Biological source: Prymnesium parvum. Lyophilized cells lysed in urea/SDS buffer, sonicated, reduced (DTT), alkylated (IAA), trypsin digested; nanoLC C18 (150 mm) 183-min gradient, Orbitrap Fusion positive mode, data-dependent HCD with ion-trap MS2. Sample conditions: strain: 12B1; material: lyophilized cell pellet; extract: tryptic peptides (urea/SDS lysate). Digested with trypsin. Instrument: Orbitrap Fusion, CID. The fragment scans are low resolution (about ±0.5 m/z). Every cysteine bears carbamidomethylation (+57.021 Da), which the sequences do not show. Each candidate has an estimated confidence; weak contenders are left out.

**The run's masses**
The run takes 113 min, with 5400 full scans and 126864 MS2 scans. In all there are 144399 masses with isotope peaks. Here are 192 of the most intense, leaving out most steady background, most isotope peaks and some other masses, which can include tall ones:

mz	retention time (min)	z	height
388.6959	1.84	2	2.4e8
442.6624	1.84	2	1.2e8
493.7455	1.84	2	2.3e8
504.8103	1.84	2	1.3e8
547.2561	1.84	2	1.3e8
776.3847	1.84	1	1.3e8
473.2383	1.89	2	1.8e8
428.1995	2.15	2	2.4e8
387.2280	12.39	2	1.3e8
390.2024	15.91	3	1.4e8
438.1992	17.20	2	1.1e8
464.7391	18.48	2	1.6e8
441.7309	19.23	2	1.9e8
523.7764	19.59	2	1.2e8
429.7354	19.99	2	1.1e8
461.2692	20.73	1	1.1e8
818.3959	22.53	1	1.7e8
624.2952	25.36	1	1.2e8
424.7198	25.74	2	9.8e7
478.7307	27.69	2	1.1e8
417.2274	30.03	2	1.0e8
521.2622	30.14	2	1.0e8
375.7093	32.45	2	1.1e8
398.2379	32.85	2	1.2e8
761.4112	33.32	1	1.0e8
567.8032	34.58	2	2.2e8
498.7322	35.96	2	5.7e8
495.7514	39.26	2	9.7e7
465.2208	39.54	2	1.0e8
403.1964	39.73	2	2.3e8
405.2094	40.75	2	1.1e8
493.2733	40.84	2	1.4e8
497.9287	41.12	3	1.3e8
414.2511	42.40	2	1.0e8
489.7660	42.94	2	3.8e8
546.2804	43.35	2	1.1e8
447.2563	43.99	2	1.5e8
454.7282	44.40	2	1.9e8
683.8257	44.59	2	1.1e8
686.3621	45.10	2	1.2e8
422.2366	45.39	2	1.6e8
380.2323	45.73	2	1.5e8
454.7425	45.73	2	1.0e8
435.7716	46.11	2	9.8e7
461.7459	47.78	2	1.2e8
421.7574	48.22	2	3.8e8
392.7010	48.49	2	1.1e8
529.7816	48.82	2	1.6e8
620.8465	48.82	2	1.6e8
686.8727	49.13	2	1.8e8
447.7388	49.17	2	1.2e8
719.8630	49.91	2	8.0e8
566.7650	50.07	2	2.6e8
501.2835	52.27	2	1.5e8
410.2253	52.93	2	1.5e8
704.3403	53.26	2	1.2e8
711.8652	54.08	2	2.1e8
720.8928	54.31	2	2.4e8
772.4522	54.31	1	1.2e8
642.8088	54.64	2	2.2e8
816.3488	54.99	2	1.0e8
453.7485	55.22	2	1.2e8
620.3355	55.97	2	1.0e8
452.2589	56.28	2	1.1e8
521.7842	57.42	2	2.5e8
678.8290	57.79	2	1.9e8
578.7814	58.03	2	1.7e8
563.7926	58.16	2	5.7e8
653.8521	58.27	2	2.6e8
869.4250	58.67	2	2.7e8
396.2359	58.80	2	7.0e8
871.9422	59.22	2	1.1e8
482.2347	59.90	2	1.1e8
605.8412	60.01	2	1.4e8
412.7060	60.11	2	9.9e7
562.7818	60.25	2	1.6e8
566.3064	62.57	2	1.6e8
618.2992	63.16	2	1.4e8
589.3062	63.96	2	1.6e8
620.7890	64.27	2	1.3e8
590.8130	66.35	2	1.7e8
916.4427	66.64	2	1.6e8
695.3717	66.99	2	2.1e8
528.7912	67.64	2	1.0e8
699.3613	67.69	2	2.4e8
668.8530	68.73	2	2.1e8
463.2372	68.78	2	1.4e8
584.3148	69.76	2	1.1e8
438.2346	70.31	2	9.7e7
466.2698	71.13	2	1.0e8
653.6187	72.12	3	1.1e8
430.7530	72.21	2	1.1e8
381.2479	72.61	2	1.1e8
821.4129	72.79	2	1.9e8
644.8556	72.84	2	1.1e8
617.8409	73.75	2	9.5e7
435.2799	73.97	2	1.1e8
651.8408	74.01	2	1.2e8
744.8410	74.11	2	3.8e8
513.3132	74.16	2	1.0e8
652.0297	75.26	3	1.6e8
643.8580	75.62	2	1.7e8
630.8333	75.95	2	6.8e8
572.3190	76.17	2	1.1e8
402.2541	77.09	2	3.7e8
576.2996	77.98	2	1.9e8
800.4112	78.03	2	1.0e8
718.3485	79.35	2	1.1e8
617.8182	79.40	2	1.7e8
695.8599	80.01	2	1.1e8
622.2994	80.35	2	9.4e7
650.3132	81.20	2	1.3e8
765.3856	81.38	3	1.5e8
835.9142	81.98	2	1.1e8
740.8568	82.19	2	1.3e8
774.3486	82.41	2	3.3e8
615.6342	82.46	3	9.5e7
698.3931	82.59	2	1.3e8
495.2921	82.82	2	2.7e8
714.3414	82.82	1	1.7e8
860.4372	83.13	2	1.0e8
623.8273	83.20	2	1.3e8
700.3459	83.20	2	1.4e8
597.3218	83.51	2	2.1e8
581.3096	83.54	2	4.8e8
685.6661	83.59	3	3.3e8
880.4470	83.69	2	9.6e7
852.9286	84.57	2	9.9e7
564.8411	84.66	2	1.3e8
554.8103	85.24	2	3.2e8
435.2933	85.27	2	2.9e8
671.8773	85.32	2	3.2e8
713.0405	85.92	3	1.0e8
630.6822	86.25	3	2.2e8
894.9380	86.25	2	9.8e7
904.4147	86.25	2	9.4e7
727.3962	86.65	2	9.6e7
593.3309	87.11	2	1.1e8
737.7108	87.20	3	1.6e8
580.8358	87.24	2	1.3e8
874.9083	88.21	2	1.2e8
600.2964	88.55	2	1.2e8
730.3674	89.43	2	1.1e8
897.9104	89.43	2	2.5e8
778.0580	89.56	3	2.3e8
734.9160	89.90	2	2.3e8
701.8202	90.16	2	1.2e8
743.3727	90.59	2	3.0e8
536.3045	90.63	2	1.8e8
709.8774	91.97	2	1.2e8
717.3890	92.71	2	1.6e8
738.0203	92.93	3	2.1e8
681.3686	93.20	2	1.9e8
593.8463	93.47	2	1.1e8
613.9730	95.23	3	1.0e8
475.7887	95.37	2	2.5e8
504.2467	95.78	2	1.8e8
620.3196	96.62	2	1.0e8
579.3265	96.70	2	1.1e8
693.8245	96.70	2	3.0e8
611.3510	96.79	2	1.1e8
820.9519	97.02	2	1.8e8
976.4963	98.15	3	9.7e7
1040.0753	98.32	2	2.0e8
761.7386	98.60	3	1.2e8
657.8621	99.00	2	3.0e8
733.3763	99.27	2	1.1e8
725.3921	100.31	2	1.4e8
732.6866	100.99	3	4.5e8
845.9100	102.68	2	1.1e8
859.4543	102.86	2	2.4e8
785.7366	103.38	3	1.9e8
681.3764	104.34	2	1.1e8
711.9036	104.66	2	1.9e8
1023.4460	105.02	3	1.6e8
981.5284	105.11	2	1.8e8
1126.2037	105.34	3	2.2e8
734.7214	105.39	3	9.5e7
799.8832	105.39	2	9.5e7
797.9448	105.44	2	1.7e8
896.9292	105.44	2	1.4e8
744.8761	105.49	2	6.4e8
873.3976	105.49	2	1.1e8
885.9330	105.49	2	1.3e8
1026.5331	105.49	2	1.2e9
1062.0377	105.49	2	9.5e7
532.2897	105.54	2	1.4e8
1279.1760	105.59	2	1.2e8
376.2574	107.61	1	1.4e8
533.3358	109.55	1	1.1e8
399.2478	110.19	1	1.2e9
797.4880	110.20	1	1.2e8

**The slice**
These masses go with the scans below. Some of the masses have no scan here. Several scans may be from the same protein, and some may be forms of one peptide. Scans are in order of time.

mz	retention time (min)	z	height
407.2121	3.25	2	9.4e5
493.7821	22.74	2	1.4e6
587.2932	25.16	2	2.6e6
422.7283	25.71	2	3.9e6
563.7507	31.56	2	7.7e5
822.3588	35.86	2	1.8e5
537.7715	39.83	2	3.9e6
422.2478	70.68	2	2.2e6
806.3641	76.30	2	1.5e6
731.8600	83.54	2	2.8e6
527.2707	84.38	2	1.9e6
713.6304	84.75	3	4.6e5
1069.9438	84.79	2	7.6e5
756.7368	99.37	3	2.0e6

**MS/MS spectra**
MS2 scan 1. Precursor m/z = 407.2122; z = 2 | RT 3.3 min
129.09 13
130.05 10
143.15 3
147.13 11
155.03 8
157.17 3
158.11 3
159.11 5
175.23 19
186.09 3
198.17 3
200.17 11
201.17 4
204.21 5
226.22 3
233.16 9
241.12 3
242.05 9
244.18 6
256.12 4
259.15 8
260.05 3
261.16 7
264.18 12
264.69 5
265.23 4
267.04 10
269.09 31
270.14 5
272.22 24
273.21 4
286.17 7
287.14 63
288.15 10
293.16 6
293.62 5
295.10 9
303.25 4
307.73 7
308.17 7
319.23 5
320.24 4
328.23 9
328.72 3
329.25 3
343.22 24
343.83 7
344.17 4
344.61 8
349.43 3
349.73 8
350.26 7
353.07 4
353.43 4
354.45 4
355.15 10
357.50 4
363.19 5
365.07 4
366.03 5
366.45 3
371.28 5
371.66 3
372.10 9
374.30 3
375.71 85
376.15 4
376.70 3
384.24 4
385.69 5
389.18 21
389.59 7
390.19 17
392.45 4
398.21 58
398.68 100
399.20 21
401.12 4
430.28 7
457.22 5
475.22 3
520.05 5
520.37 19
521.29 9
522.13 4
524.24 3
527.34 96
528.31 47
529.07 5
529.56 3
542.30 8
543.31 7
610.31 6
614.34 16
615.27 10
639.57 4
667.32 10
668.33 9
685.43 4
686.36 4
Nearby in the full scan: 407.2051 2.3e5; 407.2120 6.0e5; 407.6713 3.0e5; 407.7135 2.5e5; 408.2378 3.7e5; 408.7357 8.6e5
Peptide: AGASPGTPR, 0.99
Source protein: Ion transport domain-containing protein (AB1Y20_016059, A0AB34JZJ7)
Explained peaks: 129.09 b2, 157.17 y1-H2O, 158.11 y1-NH3, 175.23 y1, 200.17 b3, 259.15 a4, 264.18 y5++, 269.09 b4-H2O, 272.22 y2, 287.14 b4, 343.22 y7++, 384.24 b5, 398.68 parent-H2O++, 430.28 y4, 527.34 y5, 542.30 b7, 614.34 y6, 685.43 y7

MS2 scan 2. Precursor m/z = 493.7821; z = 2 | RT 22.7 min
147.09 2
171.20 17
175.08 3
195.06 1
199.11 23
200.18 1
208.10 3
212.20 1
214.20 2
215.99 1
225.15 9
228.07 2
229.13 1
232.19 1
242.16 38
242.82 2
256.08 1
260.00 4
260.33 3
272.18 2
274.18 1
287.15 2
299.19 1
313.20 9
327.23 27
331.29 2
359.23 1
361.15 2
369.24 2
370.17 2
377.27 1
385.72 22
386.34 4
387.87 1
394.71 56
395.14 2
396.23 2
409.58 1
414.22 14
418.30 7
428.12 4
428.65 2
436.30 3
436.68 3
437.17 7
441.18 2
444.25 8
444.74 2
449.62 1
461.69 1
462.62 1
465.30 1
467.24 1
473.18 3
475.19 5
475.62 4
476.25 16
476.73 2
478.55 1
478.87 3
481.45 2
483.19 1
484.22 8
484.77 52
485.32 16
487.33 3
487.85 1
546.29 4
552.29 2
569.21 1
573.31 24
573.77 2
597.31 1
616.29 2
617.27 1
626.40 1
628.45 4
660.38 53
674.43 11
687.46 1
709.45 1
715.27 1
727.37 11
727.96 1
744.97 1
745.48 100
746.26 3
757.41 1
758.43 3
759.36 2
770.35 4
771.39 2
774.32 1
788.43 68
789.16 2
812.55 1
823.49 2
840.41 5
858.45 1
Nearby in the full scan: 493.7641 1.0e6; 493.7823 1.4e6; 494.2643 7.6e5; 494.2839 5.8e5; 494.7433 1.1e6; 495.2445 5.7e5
Peptide: LQAQQSALK, 0.99
Source protein: Nodulin-like domain-containing protein (AB1Y20_003919, A0AB34J614)
Explained peaks: 225.15 b2-NH3, 242.16 b2, 260.33 y2, 313.20 b3, 331.29 y3, 418.30 y4, 441.18 b4, 484.77 parent-H2O++, 546.29 y5, 674.43 y6, 727.37 b7, 745.48 y7, 823.49 b8-NH3, 840.41 b8

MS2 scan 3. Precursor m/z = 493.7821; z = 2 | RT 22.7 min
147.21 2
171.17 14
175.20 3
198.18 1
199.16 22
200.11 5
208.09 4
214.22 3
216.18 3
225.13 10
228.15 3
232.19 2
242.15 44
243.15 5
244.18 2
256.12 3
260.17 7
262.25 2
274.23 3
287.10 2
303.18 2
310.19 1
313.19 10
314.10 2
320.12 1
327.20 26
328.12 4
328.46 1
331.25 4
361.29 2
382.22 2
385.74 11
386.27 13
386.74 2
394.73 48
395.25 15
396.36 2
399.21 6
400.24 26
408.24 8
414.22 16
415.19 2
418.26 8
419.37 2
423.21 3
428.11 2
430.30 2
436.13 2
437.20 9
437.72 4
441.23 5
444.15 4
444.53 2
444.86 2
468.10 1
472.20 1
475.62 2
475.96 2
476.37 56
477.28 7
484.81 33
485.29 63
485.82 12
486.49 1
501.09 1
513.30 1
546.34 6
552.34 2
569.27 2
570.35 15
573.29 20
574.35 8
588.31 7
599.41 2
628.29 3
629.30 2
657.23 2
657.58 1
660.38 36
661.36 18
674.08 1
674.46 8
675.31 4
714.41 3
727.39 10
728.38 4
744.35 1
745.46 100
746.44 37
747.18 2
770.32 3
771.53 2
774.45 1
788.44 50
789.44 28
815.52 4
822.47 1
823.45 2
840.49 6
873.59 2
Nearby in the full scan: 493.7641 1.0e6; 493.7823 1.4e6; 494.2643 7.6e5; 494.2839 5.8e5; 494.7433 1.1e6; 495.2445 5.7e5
The same precursor as scan 2 and at about the same time. Recurring here: that scan's b7, b8, y2, y3, y4, y5, y6 and y7.
Peptide: LQAQQSALK, 0.99
Source protein: Nodulin-like domain-containing protein (AB1Y20_003919, A0AB34J614)
Explained peaks: 214.22 a2, 225.13 b2-NH3, 242.15 b2, 260.17 y2, 313.19 b3, 331.25 y3, 400.24 y4-H2O, 418.26 y4, 419.37 y4 iso1, 423.21 b4-H2O, 437.20 y8++, 441.23 b4, 484.81 parent-H2O++, 546.34 y5, 569.27 b5, 674.46 y6, 675.31 y6 iso1, 727.39 b7, 745.46 y7, 746.44 y7 iso1, 823.45 b8-NH3, 840.49 b8

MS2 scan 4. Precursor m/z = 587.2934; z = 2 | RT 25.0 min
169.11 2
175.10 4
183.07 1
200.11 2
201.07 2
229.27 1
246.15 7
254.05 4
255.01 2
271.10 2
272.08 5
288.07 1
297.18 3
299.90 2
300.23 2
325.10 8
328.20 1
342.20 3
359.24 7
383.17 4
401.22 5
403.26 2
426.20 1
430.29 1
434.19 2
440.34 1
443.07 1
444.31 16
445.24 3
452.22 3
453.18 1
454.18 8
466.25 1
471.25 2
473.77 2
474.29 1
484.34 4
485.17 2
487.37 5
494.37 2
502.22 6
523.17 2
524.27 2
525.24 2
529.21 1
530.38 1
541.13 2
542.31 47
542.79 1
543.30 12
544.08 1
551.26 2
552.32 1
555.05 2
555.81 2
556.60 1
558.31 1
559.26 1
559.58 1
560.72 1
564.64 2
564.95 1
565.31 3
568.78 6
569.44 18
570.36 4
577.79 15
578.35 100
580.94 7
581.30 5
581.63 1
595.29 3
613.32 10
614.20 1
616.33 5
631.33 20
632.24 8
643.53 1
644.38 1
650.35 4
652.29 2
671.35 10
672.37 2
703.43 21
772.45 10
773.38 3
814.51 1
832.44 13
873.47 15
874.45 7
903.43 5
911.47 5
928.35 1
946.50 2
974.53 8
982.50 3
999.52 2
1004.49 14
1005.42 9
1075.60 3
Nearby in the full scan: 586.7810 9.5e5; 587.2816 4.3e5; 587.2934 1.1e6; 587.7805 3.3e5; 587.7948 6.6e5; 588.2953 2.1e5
Peptide: QAAAESEQLAR, 0.99
Source protein: Nodulin-like domain-containing protein (AB1Y20_003919, A0AB34J614)
Explained peaks: 175.10 y1, 200.11 b2, 246.15 y2, 254.05 b3-NH3, 325.10 b4-NH3, 359.24 y3, 452.22 y8++, 454.18 b5-NH3, 487.37 y4, 578.35 parent-H2O++, 616.33 y5, 703.43 y6, 832.44 y7, 903.43 y8, 911.47 b9-NH3, 974.53 y9, 982.50 b10-NH3

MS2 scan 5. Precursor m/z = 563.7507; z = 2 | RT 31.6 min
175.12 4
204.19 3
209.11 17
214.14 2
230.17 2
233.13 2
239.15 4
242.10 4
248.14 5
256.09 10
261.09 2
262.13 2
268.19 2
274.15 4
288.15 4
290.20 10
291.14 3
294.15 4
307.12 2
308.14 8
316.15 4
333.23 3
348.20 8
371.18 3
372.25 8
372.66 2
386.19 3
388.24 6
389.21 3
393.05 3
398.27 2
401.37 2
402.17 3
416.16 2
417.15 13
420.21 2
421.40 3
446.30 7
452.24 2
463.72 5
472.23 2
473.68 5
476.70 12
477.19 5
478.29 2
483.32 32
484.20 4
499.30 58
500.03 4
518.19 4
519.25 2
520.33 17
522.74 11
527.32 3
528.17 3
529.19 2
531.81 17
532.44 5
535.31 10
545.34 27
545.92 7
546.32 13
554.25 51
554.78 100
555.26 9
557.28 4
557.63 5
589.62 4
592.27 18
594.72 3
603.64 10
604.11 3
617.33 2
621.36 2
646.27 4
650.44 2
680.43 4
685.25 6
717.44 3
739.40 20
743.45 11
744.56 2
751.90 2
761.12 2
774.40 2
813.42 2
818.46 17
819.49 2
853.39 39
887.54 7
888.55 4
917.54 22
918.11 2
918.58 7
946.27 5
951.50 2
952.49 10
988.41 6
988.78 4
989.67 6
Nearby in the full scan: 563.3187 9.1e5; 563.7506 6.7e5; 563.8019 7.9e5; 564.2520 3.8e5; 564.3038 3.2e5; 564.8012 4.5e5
Peptide: SSVNFDEGSGK, 0.99
Source protein: Ion transport domain-containing protein (AB1Y20_016059, A0AB34JZJ7)
Explained peaks: 175.12 b2, 204.19 y2, 256.09 b3-H2O, 348.20 y4, 371.18 b4-NH3, 388.24 b4, 476.70 y9++, 520.33 y10++, 535.31 b5, 554.78 parent-H2O++, 592.27 y6, 650.44 b6, 739.40 y7, 818.46 b8-H2O, 853.39 y8, 952.49 y9

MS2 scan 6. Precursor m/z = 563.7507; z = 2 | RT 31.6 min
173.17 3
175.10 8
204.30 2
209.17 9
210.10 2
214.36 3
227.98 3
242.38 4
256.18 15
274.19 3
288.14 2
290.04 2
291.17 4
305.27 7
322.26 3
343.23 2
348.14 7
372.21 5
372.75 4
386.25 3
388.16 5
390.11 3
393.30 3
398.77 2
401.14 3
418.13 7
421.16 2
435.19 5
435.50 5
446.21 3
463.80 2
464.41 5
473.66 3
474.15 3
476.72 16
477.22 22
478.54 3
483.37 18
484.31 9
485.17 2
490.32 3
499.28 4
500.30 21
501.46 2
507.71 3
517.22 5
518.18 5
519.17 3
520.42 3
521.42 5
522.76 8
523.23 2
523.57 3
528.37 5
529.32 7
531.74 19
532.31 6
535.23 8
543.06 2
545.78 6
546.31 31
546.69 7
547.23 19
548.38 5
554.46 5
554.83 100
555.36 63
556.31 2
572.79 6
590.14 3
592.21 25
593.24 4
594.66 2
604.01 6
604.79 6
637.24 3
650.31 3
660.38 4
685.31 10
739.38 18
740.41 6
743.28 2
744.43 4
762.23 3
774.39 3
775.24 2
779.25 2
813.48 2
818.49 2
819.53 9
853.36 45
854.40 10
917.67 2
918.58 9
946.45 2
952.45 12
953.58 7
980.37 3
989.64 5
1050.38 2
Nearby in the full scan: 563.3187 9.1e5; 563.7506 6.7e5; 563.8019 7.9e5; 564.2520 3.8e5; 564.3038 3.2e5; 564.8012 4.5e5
The same precursor as scan 5 and at about the same time. Shared peaks include that scan's b5, b6, y4, y6, y7, y8, y9 and y9++.
Peptide: SSVNFDEGSGK, 0.99
Source protein: Ion transport domain-containing protein (AB1Y20_016059, A0AB34JZJ7)
Explained peaks: 175.10 b2, 256.18 b3-H2O, 291.17 y3, 348.14 y4, 388.16 b4, 476.72 y9++, 477.22 y5, 517.22 b5-H2O, 518.18 b5-NH3, 535.23 b5, 554.83 parent-H2O++, 592.21 y6, 593.24 y6 iso1, 650.31 b6, 739.38 y7, 740.41 y7 iso1, 779.25 b7, 853.36 y8, 854.40 y8 iso1, 952.45 y9, 953.58 y9 iso1, 980.37 b10

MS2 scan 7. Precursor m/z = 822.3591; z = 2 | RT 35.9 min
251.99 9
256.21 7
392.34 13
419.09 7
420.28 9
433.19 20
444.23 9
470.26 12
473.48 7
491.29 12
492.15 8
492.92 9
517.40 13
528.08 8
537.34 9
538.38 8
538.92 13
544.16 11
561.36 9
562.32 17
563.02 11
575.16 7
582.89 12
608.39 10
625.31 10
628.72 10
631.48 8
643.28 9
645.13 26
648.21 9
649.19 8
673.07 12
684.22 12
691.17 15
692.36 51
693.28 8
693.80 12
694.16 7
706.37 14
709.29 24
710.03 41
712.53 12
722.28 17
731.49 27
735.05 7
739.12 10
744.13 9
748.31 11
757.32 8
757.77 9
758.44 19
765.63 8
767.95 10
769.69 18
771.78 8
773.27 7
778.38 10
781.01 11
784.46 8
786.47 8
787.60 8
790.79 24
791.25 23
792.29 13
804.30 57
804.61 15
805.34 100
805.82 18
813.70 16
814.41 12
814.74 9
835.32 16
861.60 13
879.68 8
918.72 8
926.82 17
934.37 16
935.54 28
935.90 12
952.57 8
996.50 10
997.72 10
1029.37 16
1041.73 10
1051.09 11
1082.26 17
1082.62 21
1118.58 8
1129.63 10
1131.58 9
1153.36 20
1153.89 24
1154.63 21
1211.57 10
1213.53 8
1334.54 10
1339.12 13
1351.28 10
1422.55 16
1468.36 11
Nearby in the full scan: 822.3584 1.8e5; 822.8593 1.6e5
Peptide: TGM(ox)NAAM(ox)GSVMQSAAGK, 0.99
Source protein: Golgi apparatus membrane protein TVP23 homolog (AB1Y20_008780, A0AB34IUE5)
Explained peaks: 420.28 b4, 433.19 y5, 491.29 b5, 561.36 y6, 562.32 b6, 691.17 b7-H2O, 692.36 y7, 693.28 y7 iso1, 709.29 b7, 748.31 b8-H2O, 773.27 y8-H2O, 791.25 y8, 792.29 y8 iso1, 813.70 parent-H2O++, 835.32 b9-H2O, 934.37 b10-H2O, 935.54 y10, 952.57 b10, 1082.62 y11, 1153.36 y12, 1211.57 b12, 1422.55 b15-H2O

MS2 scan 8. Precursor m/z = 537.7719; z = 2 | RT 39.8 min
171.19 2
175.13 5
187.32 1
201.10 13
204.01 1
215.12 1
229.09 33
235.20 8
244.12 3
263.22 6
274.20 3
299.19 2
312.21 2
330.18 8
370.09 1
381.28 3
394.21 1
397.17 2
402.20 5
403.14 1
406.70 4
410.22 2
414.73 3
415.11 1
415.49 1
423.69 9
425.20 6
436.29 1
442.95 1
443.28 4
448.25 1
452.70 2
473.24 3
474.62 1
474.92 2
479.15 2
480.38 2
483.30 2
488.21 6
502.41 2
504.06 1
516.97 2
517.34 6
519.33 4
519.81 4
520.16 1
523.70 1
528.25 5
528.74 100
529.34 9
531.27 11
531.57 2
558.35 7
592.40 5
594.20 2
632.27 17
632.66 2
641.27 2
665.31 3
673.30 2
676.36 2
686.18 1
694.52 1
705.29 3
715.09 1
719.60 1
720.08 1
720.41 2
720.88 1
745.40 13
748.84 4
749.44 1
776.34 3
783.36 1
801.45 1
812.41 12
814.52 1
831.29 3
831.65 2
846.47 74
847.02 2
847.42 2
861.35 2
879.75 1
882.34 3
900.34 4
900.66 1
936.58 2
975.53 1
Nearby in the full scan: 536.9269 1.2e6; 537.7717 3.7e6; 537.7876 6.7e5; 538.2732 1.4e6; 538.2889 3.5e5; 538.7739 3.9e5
Peptide: VETLDDQVR, 0.99
Source protein: Ion transport domain-containing protein (AB1Y20_016059, A0AB34JZJ7)
Explained peaks: 175.13 y1, 201.10 a2, 229.09 b2, 274.20 y2, 330.18 b3, 402.20 y3, 403.14 y3 iso1, 423.69 y7++, 425.20 b4-H2O, 443.28 b4, 488.21 y8++, 517.34 y4, 528.74 parent-H2O++, 558.35 b5, 632.27 y5, 745.40 y6, 846.47 y7, 882.34 b8-H2O, 900.34 b8

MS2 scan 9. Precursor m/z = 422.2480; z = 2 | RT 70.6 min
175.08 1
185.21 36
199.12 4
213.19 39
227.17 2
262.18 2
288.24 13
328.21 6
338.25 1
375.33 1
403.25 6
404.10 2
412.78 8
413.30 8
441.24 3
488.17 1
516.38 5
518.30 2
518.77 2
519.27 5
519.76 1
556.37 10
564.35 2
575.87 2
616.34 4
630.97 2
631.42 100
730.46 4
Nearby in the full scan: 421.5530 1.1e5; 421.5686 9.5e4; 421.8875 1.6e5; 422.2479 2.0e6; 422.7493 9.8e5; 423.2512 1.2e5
Peptide: LVDLDLR, 0.99
Source protein: Ion transport domain-containing protein (AB1Y20_016059, A0AB34JZJ7)
Explained peaks: 175.08 y1, 185.21 a2, 213.19 b2, 288.24 y2, 328.21 b3, 403.25 y3, 404.10 y3 iso1, 413.30 parent-H2O++, 441.24 b4, 516.38 y4, 556.37 b5, 631.42 y5, 730.46 y6

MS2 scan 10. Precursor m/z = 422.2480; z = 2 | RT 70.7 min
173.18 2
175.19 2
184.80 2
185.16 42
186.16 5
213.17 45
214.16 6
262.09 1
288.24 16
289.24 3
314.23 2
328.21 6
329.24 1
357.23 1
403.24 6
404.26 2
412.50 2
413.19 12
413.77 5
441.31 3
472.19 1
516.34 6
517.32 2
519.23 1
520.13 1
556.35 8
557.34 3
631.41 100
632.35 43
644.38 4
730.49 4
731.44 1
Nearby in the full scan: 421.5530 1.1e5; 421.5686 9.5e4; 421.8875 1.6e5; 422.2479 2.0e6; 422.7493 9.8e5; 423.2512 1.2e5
The same precursor as scan 9 and at about the same time. Shared peaks include scan 9's b4, b5, y1, y2, y3, y4, y5 and y6.
Peptide: LVDLDLR, 0.99
Source protein: Ion transport domain-containing protein (AB1Y20_016059, A0AB34JZJ7)
Explained peaks: 175.19 y1, 185.16 a2, 213.17 b2, 288.24 y2, 328.21 b3, 403.24 y3, 404.26 y3 iso1, 413.19 parent-H2O++, 441.31 b4, 516.34 y4, 517.32 y4 iso1, 556.35 b5, 557.34 b5 iso1, 631.41 y5, 632.35 y5 iso1, 730.49 y6, 731.44 y6 iso1

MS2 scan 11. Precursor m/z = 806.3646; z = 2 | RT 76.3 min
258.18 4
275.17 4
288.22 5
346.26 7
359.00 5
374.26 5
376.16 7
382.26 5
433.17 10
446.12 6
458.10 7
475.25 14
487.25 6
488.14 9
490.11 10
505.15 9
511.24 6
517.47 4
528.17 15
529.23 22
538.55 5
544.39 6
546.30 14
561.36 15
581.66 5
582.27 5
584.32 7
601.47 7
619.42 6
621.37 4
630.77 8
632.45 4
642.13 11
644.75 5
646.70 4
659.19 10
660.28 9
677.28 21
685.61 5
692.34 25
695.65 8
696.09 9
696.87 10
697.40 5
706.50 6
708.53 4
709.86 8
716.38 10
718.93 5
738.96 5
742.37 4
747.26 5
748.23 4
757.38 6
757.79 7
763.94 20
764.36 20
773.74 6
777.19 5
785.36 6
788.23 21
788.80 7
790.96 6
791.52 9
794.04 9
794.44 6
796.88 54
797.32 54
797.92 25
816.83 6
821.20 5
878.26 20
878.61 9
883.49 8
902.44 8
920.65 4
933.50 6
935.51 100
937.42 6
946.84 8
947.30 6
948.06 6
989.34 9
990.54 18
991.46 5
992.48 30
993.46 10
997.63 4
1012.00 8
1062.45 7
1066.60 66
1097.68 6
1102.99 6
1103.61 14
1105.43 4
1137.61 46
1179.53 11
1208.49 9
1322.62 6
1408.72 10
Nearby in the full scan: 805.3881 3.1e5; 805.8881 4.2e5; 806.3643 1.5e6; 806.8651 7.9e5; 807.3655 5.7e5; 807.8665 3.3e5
Compared with scan 7, the neutral mass is about 31.99 Da lighter. Shared peaks include scan 7's y5, y6, y7, y8 and y10. Shifted by that mass: scan 7's b7 to 677.28, b12 to 1179.53.
Peptide: TGMNAAMGSVMQSAAGK, 0.99
Source protein: Golgi apparatus membrane protein TVP23 homolog (AB1Y20_008780, A0AB34IUE5)
Explained peaks: 258.18 y3-NH3, 275.17 y3, 346.26 y4, 376.16 a4, 433.17 y5, 475.25 b5, 529.23 b6-NH3, 544.39 y6-NH3, 546.30 b6, 561.36 y6, 677.28 b7, 692.34 y7, 716.38 b8-H2O, 791.52 y8, 797.32 parent-H2O++, 878.61 y9, 902.44 b10-H2O, 935.51 y10, 1066.60 y11, 1137.61 y12, 1179.53 b12, 1208.49 y13, 1322.62 y14, 1408.72 b15

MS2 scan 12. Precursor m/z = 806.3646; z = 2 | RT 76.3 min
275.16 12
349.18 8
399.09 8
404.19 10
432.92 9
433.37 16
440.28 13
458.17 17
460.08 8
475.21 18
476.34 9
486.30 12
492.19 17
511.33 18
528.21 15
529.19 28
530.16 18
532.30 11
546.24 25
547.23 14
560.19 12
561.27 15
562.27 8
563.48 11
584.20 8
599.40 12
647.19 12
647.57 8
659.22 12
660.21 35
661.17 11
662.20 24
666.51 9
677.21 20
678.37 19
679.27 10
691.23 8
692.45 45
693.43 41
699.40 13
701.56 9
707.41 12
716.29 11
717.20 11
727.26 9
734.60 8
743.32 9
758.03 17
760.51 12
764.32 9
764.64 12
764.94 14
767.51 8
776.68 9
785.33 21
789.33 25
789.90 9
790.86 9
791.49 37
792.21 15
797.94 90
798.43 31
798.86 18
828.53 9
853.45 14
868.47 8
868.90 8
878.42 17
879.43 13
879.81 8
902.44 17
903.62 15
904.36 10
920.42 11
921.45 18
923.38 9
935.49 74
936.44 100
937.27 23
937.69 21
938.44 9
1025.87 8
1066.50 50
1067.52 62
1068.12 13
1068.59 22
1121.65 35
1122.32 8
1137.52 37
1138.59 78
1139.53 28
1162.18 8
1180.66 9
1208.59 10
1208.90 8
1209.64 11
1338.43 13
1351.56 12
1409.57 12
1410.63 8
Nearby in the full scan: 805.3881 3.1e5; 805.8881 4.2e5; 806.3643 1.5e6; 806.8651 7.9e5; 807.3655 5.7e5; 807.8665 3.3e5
Same precursor as scan 11 and at about the same time. Shared peaks include that scan's y6, y7, y8, y9, y10, y11, y12 and y13.
Peptide: TGMNAAMGSVMQSAAGK, 0.99
Source protein: Golgi apparatus membrane protein TVP23 homolog (AB1Y20_008780, A0AB34IUE5)
Explained peaks: 275.16 y3, 404.19 b4, 433.37 y5, 458.17 b5-NH3, 475.21 b5, 528.21 b6-H2O, 529.19 b6-NH3, 546.24 b6, 561.27 y6, 659.22 b7-H2O, 660.21 b7-NH3, 661.17 b7-NH3 iso1, 677.21 b7, 692.45 y7, 716.29 b8-H2O, 791.49 y8, 878.42 y9, 902.44 b10-H2O, 920.42 b10, 935.49 y10, 1066.50 y11, 1137.52 y12, 1208.59 y13

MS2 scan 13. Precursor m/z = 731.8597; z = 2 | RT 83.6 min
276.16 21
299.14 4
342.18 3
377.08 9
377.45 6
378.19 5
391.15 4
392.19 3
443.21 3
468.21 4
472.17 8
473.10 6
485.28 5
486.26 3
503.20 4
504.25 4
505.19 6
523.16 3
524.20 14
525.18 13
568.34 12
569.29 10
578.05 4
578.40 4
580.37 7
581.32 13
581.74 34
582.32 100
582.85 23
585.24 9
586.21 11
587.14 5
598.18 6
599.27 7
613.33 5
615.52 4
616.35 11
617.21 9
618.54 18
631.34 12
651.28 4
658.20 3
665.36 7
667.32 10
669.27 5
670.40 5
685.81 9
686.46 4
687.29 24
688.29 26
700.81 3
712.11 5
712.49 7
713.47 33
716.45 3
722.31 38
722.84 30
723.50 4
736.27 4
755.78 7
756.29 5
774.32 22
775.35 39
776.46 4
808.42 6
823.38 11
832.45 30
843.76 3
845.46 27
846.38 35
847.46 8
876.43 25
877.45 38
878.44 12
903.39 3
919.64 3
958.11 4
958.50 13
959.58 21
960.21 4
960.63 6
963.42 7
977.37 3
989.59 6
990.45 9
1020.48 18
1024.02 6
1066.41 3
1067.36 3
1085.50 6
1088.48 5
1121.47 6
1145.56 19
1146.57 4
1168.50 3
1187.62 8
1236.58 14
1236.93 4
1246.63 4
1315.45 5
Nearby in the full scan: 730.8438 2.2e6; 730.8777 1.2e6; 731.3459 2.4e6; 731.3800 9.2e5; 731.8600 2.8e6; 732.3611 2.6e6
Peptide: LLDTGMVDLNDTR, 0.99
Source protein: Ion transport domain-containing protein (AB1Y20_016059, A0AB34JZJ7)
Explained peaks: 276.16 y2, 342.18 b3, 391.15 y3, 443.21 b4, 505.19 y4, 613.33 b6-H2O, 631.34 b6, 712.49 b7-H2O, 722.84 parent-H2O++, 832.45 y7, 845.46 b8, 958.50 b9, 963.42 y8, 1020.48 y9, 1121.47 y10, 1187.62 b11, 1236.58 y11

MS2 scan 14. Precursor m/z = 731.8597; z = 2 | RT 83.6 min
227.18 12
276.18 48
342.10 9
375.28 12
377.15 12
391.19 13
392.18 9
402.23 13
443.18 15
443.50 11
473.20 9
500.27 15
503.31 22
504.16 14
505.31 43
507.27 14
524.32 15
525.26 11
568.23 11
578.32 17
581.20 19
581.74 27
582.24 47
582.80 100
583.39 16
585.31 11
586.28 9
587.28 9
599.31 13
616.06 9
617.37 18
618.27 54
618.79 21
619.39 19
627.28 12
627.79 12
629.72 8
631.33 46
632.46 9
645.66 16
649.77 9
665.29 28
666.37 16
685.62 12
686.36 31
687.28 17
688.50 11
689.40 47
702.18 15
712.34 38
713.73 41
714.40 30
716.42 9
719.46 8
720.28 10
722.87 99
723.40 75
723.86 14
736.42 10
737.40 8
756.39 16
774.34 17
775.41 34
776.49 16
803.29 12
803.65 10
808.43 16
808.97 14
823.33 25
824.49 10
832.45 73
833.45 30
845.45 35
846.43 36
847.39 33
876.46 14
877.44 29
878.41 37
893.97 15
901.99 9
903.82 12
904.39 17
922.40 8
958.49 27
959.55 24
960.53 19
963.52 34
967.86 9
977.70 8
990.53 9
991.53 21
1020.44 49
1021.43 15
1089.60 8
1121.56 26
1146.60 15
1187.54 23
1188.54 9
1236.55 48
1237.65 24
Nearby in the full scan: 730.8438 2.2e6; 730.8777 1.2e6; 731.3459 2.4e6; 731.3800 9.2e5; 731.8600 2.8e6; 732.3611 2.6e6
Same precursor as scan 13 and at about the same time. The peaks in common include that scan's y2, y3, y4, y7, y8, y9, y10 and y11.
Peptide: LLDTGMVDLNDTR, 0.99
Source protein: Ion transport domain-containing protein (AB1Y20_016059, A0AB34JZJ7)
Explained peaks: 227.18 b2, 276.18 y2, 342.10 b3, 391.19 y3, 443.18 b4, 500.27 b5, 505.31 y4, 618.27 y5, 618.79 y11++, 631.33 b6, 632.46 b6 iso1, 712.34 b7-H2O, 722.87 parent-H2O++, 832.45 y7, 833.45 y7 iso1, 845.45 b8, 958.49 b9, 963.52 y8, 1020.44 y9, 1021.43 y9 iso1, 1121.56 y10, 1187.54 b11, 1188.54 b11 iso1, 1236.55 y11, 1237.65 y11 iso1

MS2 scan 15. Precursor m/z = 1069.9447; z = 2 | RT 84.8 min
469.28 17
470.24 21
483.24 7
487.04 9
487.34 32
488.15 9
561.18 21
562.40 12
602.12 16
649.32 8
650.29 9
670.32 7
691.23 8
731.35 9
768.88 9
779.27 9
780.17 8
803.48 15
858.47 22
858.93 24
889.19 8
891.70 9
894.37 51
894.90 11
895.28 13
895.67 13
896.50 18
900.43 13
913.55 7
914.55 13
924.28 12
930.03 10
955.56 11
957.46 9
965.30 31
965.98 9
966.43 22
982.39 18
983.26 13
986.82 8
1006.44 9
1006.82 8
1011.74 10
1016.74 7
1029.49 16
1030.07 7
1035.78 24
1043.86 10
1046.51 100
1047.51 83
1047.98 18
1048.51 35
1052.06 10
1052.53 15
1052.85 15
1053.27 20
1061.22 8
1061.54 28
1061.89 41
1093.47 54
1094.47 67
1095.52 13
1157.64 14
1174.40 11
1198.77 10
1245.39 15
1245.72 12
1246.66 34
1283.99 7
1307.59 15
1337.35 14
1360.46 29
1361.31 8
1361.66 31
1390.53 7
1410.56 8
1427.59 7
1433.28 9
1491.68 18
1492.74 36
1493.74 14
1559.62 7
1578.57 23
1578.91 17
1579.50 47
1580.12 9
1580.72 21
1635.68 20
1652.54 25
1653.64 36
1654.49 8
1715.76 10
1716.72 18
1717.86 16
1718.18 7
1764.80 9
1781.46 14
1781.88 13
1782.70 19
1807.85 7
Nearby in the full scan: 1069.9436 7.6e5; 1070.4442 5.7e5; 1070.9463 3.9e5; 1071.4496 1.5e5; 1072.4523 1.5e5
Peptide: (ac)-SYMHSMDAQPFAEDQPSR, 0.99
Source protein: Golgi apparatus membrane protein TVP23 homolog (AB1Y20_008780, A0AB34IUE5)
Explained peaks: 469.28 y4-H2O, 470.24 y4-NH3, 487.34 y4, 488.15 y4 iso1, 561.18 b4, 602.12 y5, 731.35 y6, 779.27 b6, 858.47 y15++, 894.37 b7, 965.30 b8, 1046.51 y9, 1047.51 y9 iso1, 1061.22 parent-H2O++, 1061.89 parent-NH3++, 1093.47 b9, 1174.40 y10, 1245.39 y11, 1337.35 b11, 1360.46 y12, 1361.31 y12 iso1, 1390.53 b12-H2O, 1491.68 y13, 1578.57 y14, 1635.68 b14-NH3, 1652.54 b14, 1715.76 y15

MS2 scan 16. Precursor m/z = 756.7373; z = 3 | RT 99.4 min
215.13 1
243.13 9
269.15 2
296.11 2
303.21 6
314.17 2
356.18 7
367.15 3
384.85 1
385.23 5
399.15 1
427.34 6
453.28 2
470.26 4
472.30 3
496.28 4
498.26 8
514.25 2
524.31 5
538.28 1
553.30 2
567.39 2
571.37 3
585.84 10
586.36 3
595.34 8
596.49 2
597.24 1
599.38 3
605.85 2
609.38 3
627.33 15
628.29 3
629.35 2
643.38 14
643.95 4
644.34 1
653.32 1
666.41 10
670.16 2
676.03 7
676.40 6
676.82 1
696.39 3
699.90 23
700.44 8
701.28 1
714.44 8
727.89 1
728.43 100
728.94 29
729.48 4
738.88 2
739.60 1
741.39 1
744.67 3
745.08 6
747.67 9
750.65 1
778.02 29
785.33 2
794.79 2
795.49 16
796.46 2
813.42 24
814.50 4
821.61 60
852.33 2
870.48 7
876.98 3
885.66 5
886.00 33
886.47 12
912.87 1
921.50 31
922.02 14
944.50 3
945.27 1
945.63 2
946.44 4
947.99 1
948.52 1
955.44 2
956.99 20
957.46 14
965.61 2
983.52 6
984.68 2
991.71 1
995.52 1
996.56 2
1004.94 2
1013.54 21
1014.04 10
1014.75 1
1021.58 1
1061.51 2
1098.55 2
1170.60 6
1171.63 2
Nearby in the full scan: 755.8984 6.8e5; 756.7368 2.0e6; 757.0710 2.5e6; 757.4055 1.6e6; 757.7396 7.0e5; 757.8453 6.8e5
Peptide: LELAAESVGIDPTVGELVGDKR, 0.99
Source protein: Ion transport domain-containing protein (AB1Y20_016059, A0AB34JZJ7)
Explained peaks: 243.13 b2, 303.21 y2, 356.18 b3, 427.34 b4, 470.26 a5, 498.26 b5, 585.84 y11++, 599.38 a6, 627.33 b6, 628.29 b6 iso1, 643.38 y12++, 696.39 b7-H2O, 699.90 y13++, 714.44 b7, 728.43 y14++, 778.02 y15++, 795.49 b8-H2O, 796.46 b8-H2O iso1, 813.42 b8, 814.50 b8 iso1, 821.61 y16++, 870.48 b9, 876.98 y17-H2O++, 886.00 y17++, 921.50 y18++, 956.99 y19++, 965.61 b10-H2O, 1013.54 y20++, 1170.60 y11, 1171.63 y11 iso1

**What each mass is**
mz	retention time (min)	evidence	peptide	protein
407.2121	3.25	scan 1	AGASPGTPR	Ion transport domain-containing protein (A0AB34JZJ7)
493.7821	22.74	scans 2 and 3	LQAQQSALK	Nodulin-like domain-containing protein (A0AB34J614)
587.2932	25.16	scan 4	QAAAESEQLAR	Nodulin-like domain-containing protein (A0AB34J614)
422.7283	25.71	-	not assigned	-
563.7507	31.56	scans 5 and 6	SSVNFDEGSGK	Ion transport domain-containing protein (A0AB34JZJ7)
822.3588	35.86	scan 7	TGM(ox)NAAM(ox)GSVMQSAAGK	Golgi apparatus membrane protein TVP23 homolog (A0AB34IUE5)
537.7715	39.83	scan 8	VETLDDQVR	Ion transport domain-containing protein (A0AB34JZJ7)
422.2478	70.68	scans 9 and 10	LVDLDLR	Ion transport domain-containing protein (A0AB34JZJ7)
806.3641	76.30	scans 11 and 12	TGMNAAMGSVMQSAAGK	Golgi apparatus membrane protein TVP23 homolog (A0AB34IUE5)
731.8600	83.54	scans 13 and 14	LLDTGMVDLNDTR	Ion transport domain-containing protein (A0AB34JZJ7)
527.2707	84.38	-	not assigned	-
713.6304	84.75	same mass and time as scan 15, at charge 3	(ac)-SYMHSMDAQPFAEDQPSR	Golgi apparatus membrane protein TVP23 homolog (A0AB34IUE5)
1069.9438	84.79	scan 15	(ac)-SYMHSMDAQPFAEDQPSR	Golgi apparatus membrane protein TVP23 homolog (A0AB34IUE5)
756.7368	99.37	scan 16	LELAAESVGIDPTVGELVGDKR	Ion transport domain-containing protein (A0AB34JZJ7)

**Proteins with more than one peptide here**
- Scans 1, 5, 6, 8, 9, 10, 13, 14 and 16: 6 peptides of Ion transport domain-containing protein (AB1Y20_016059, A0AB34JZJ7). These scans cover residues 211-223, 270-276, 708-729 and 780-808 of its 832 residues.
- Scans 2, 3 and 4: 2 peptides of Nodulin-like domain-containing protein (AB1Y20_003919, A0AB34J614). These scans cover residues 54-64 and 68-76 of its 542 residues.
- Scans 7, 11, 12 and 15: 2 peptides of Golgi apparatus membrane protein TVP23 homolog (AB1Y20_008780, A0AB34IUE5). These scans cover residues 2-19 and 187-203 of its 208 residues.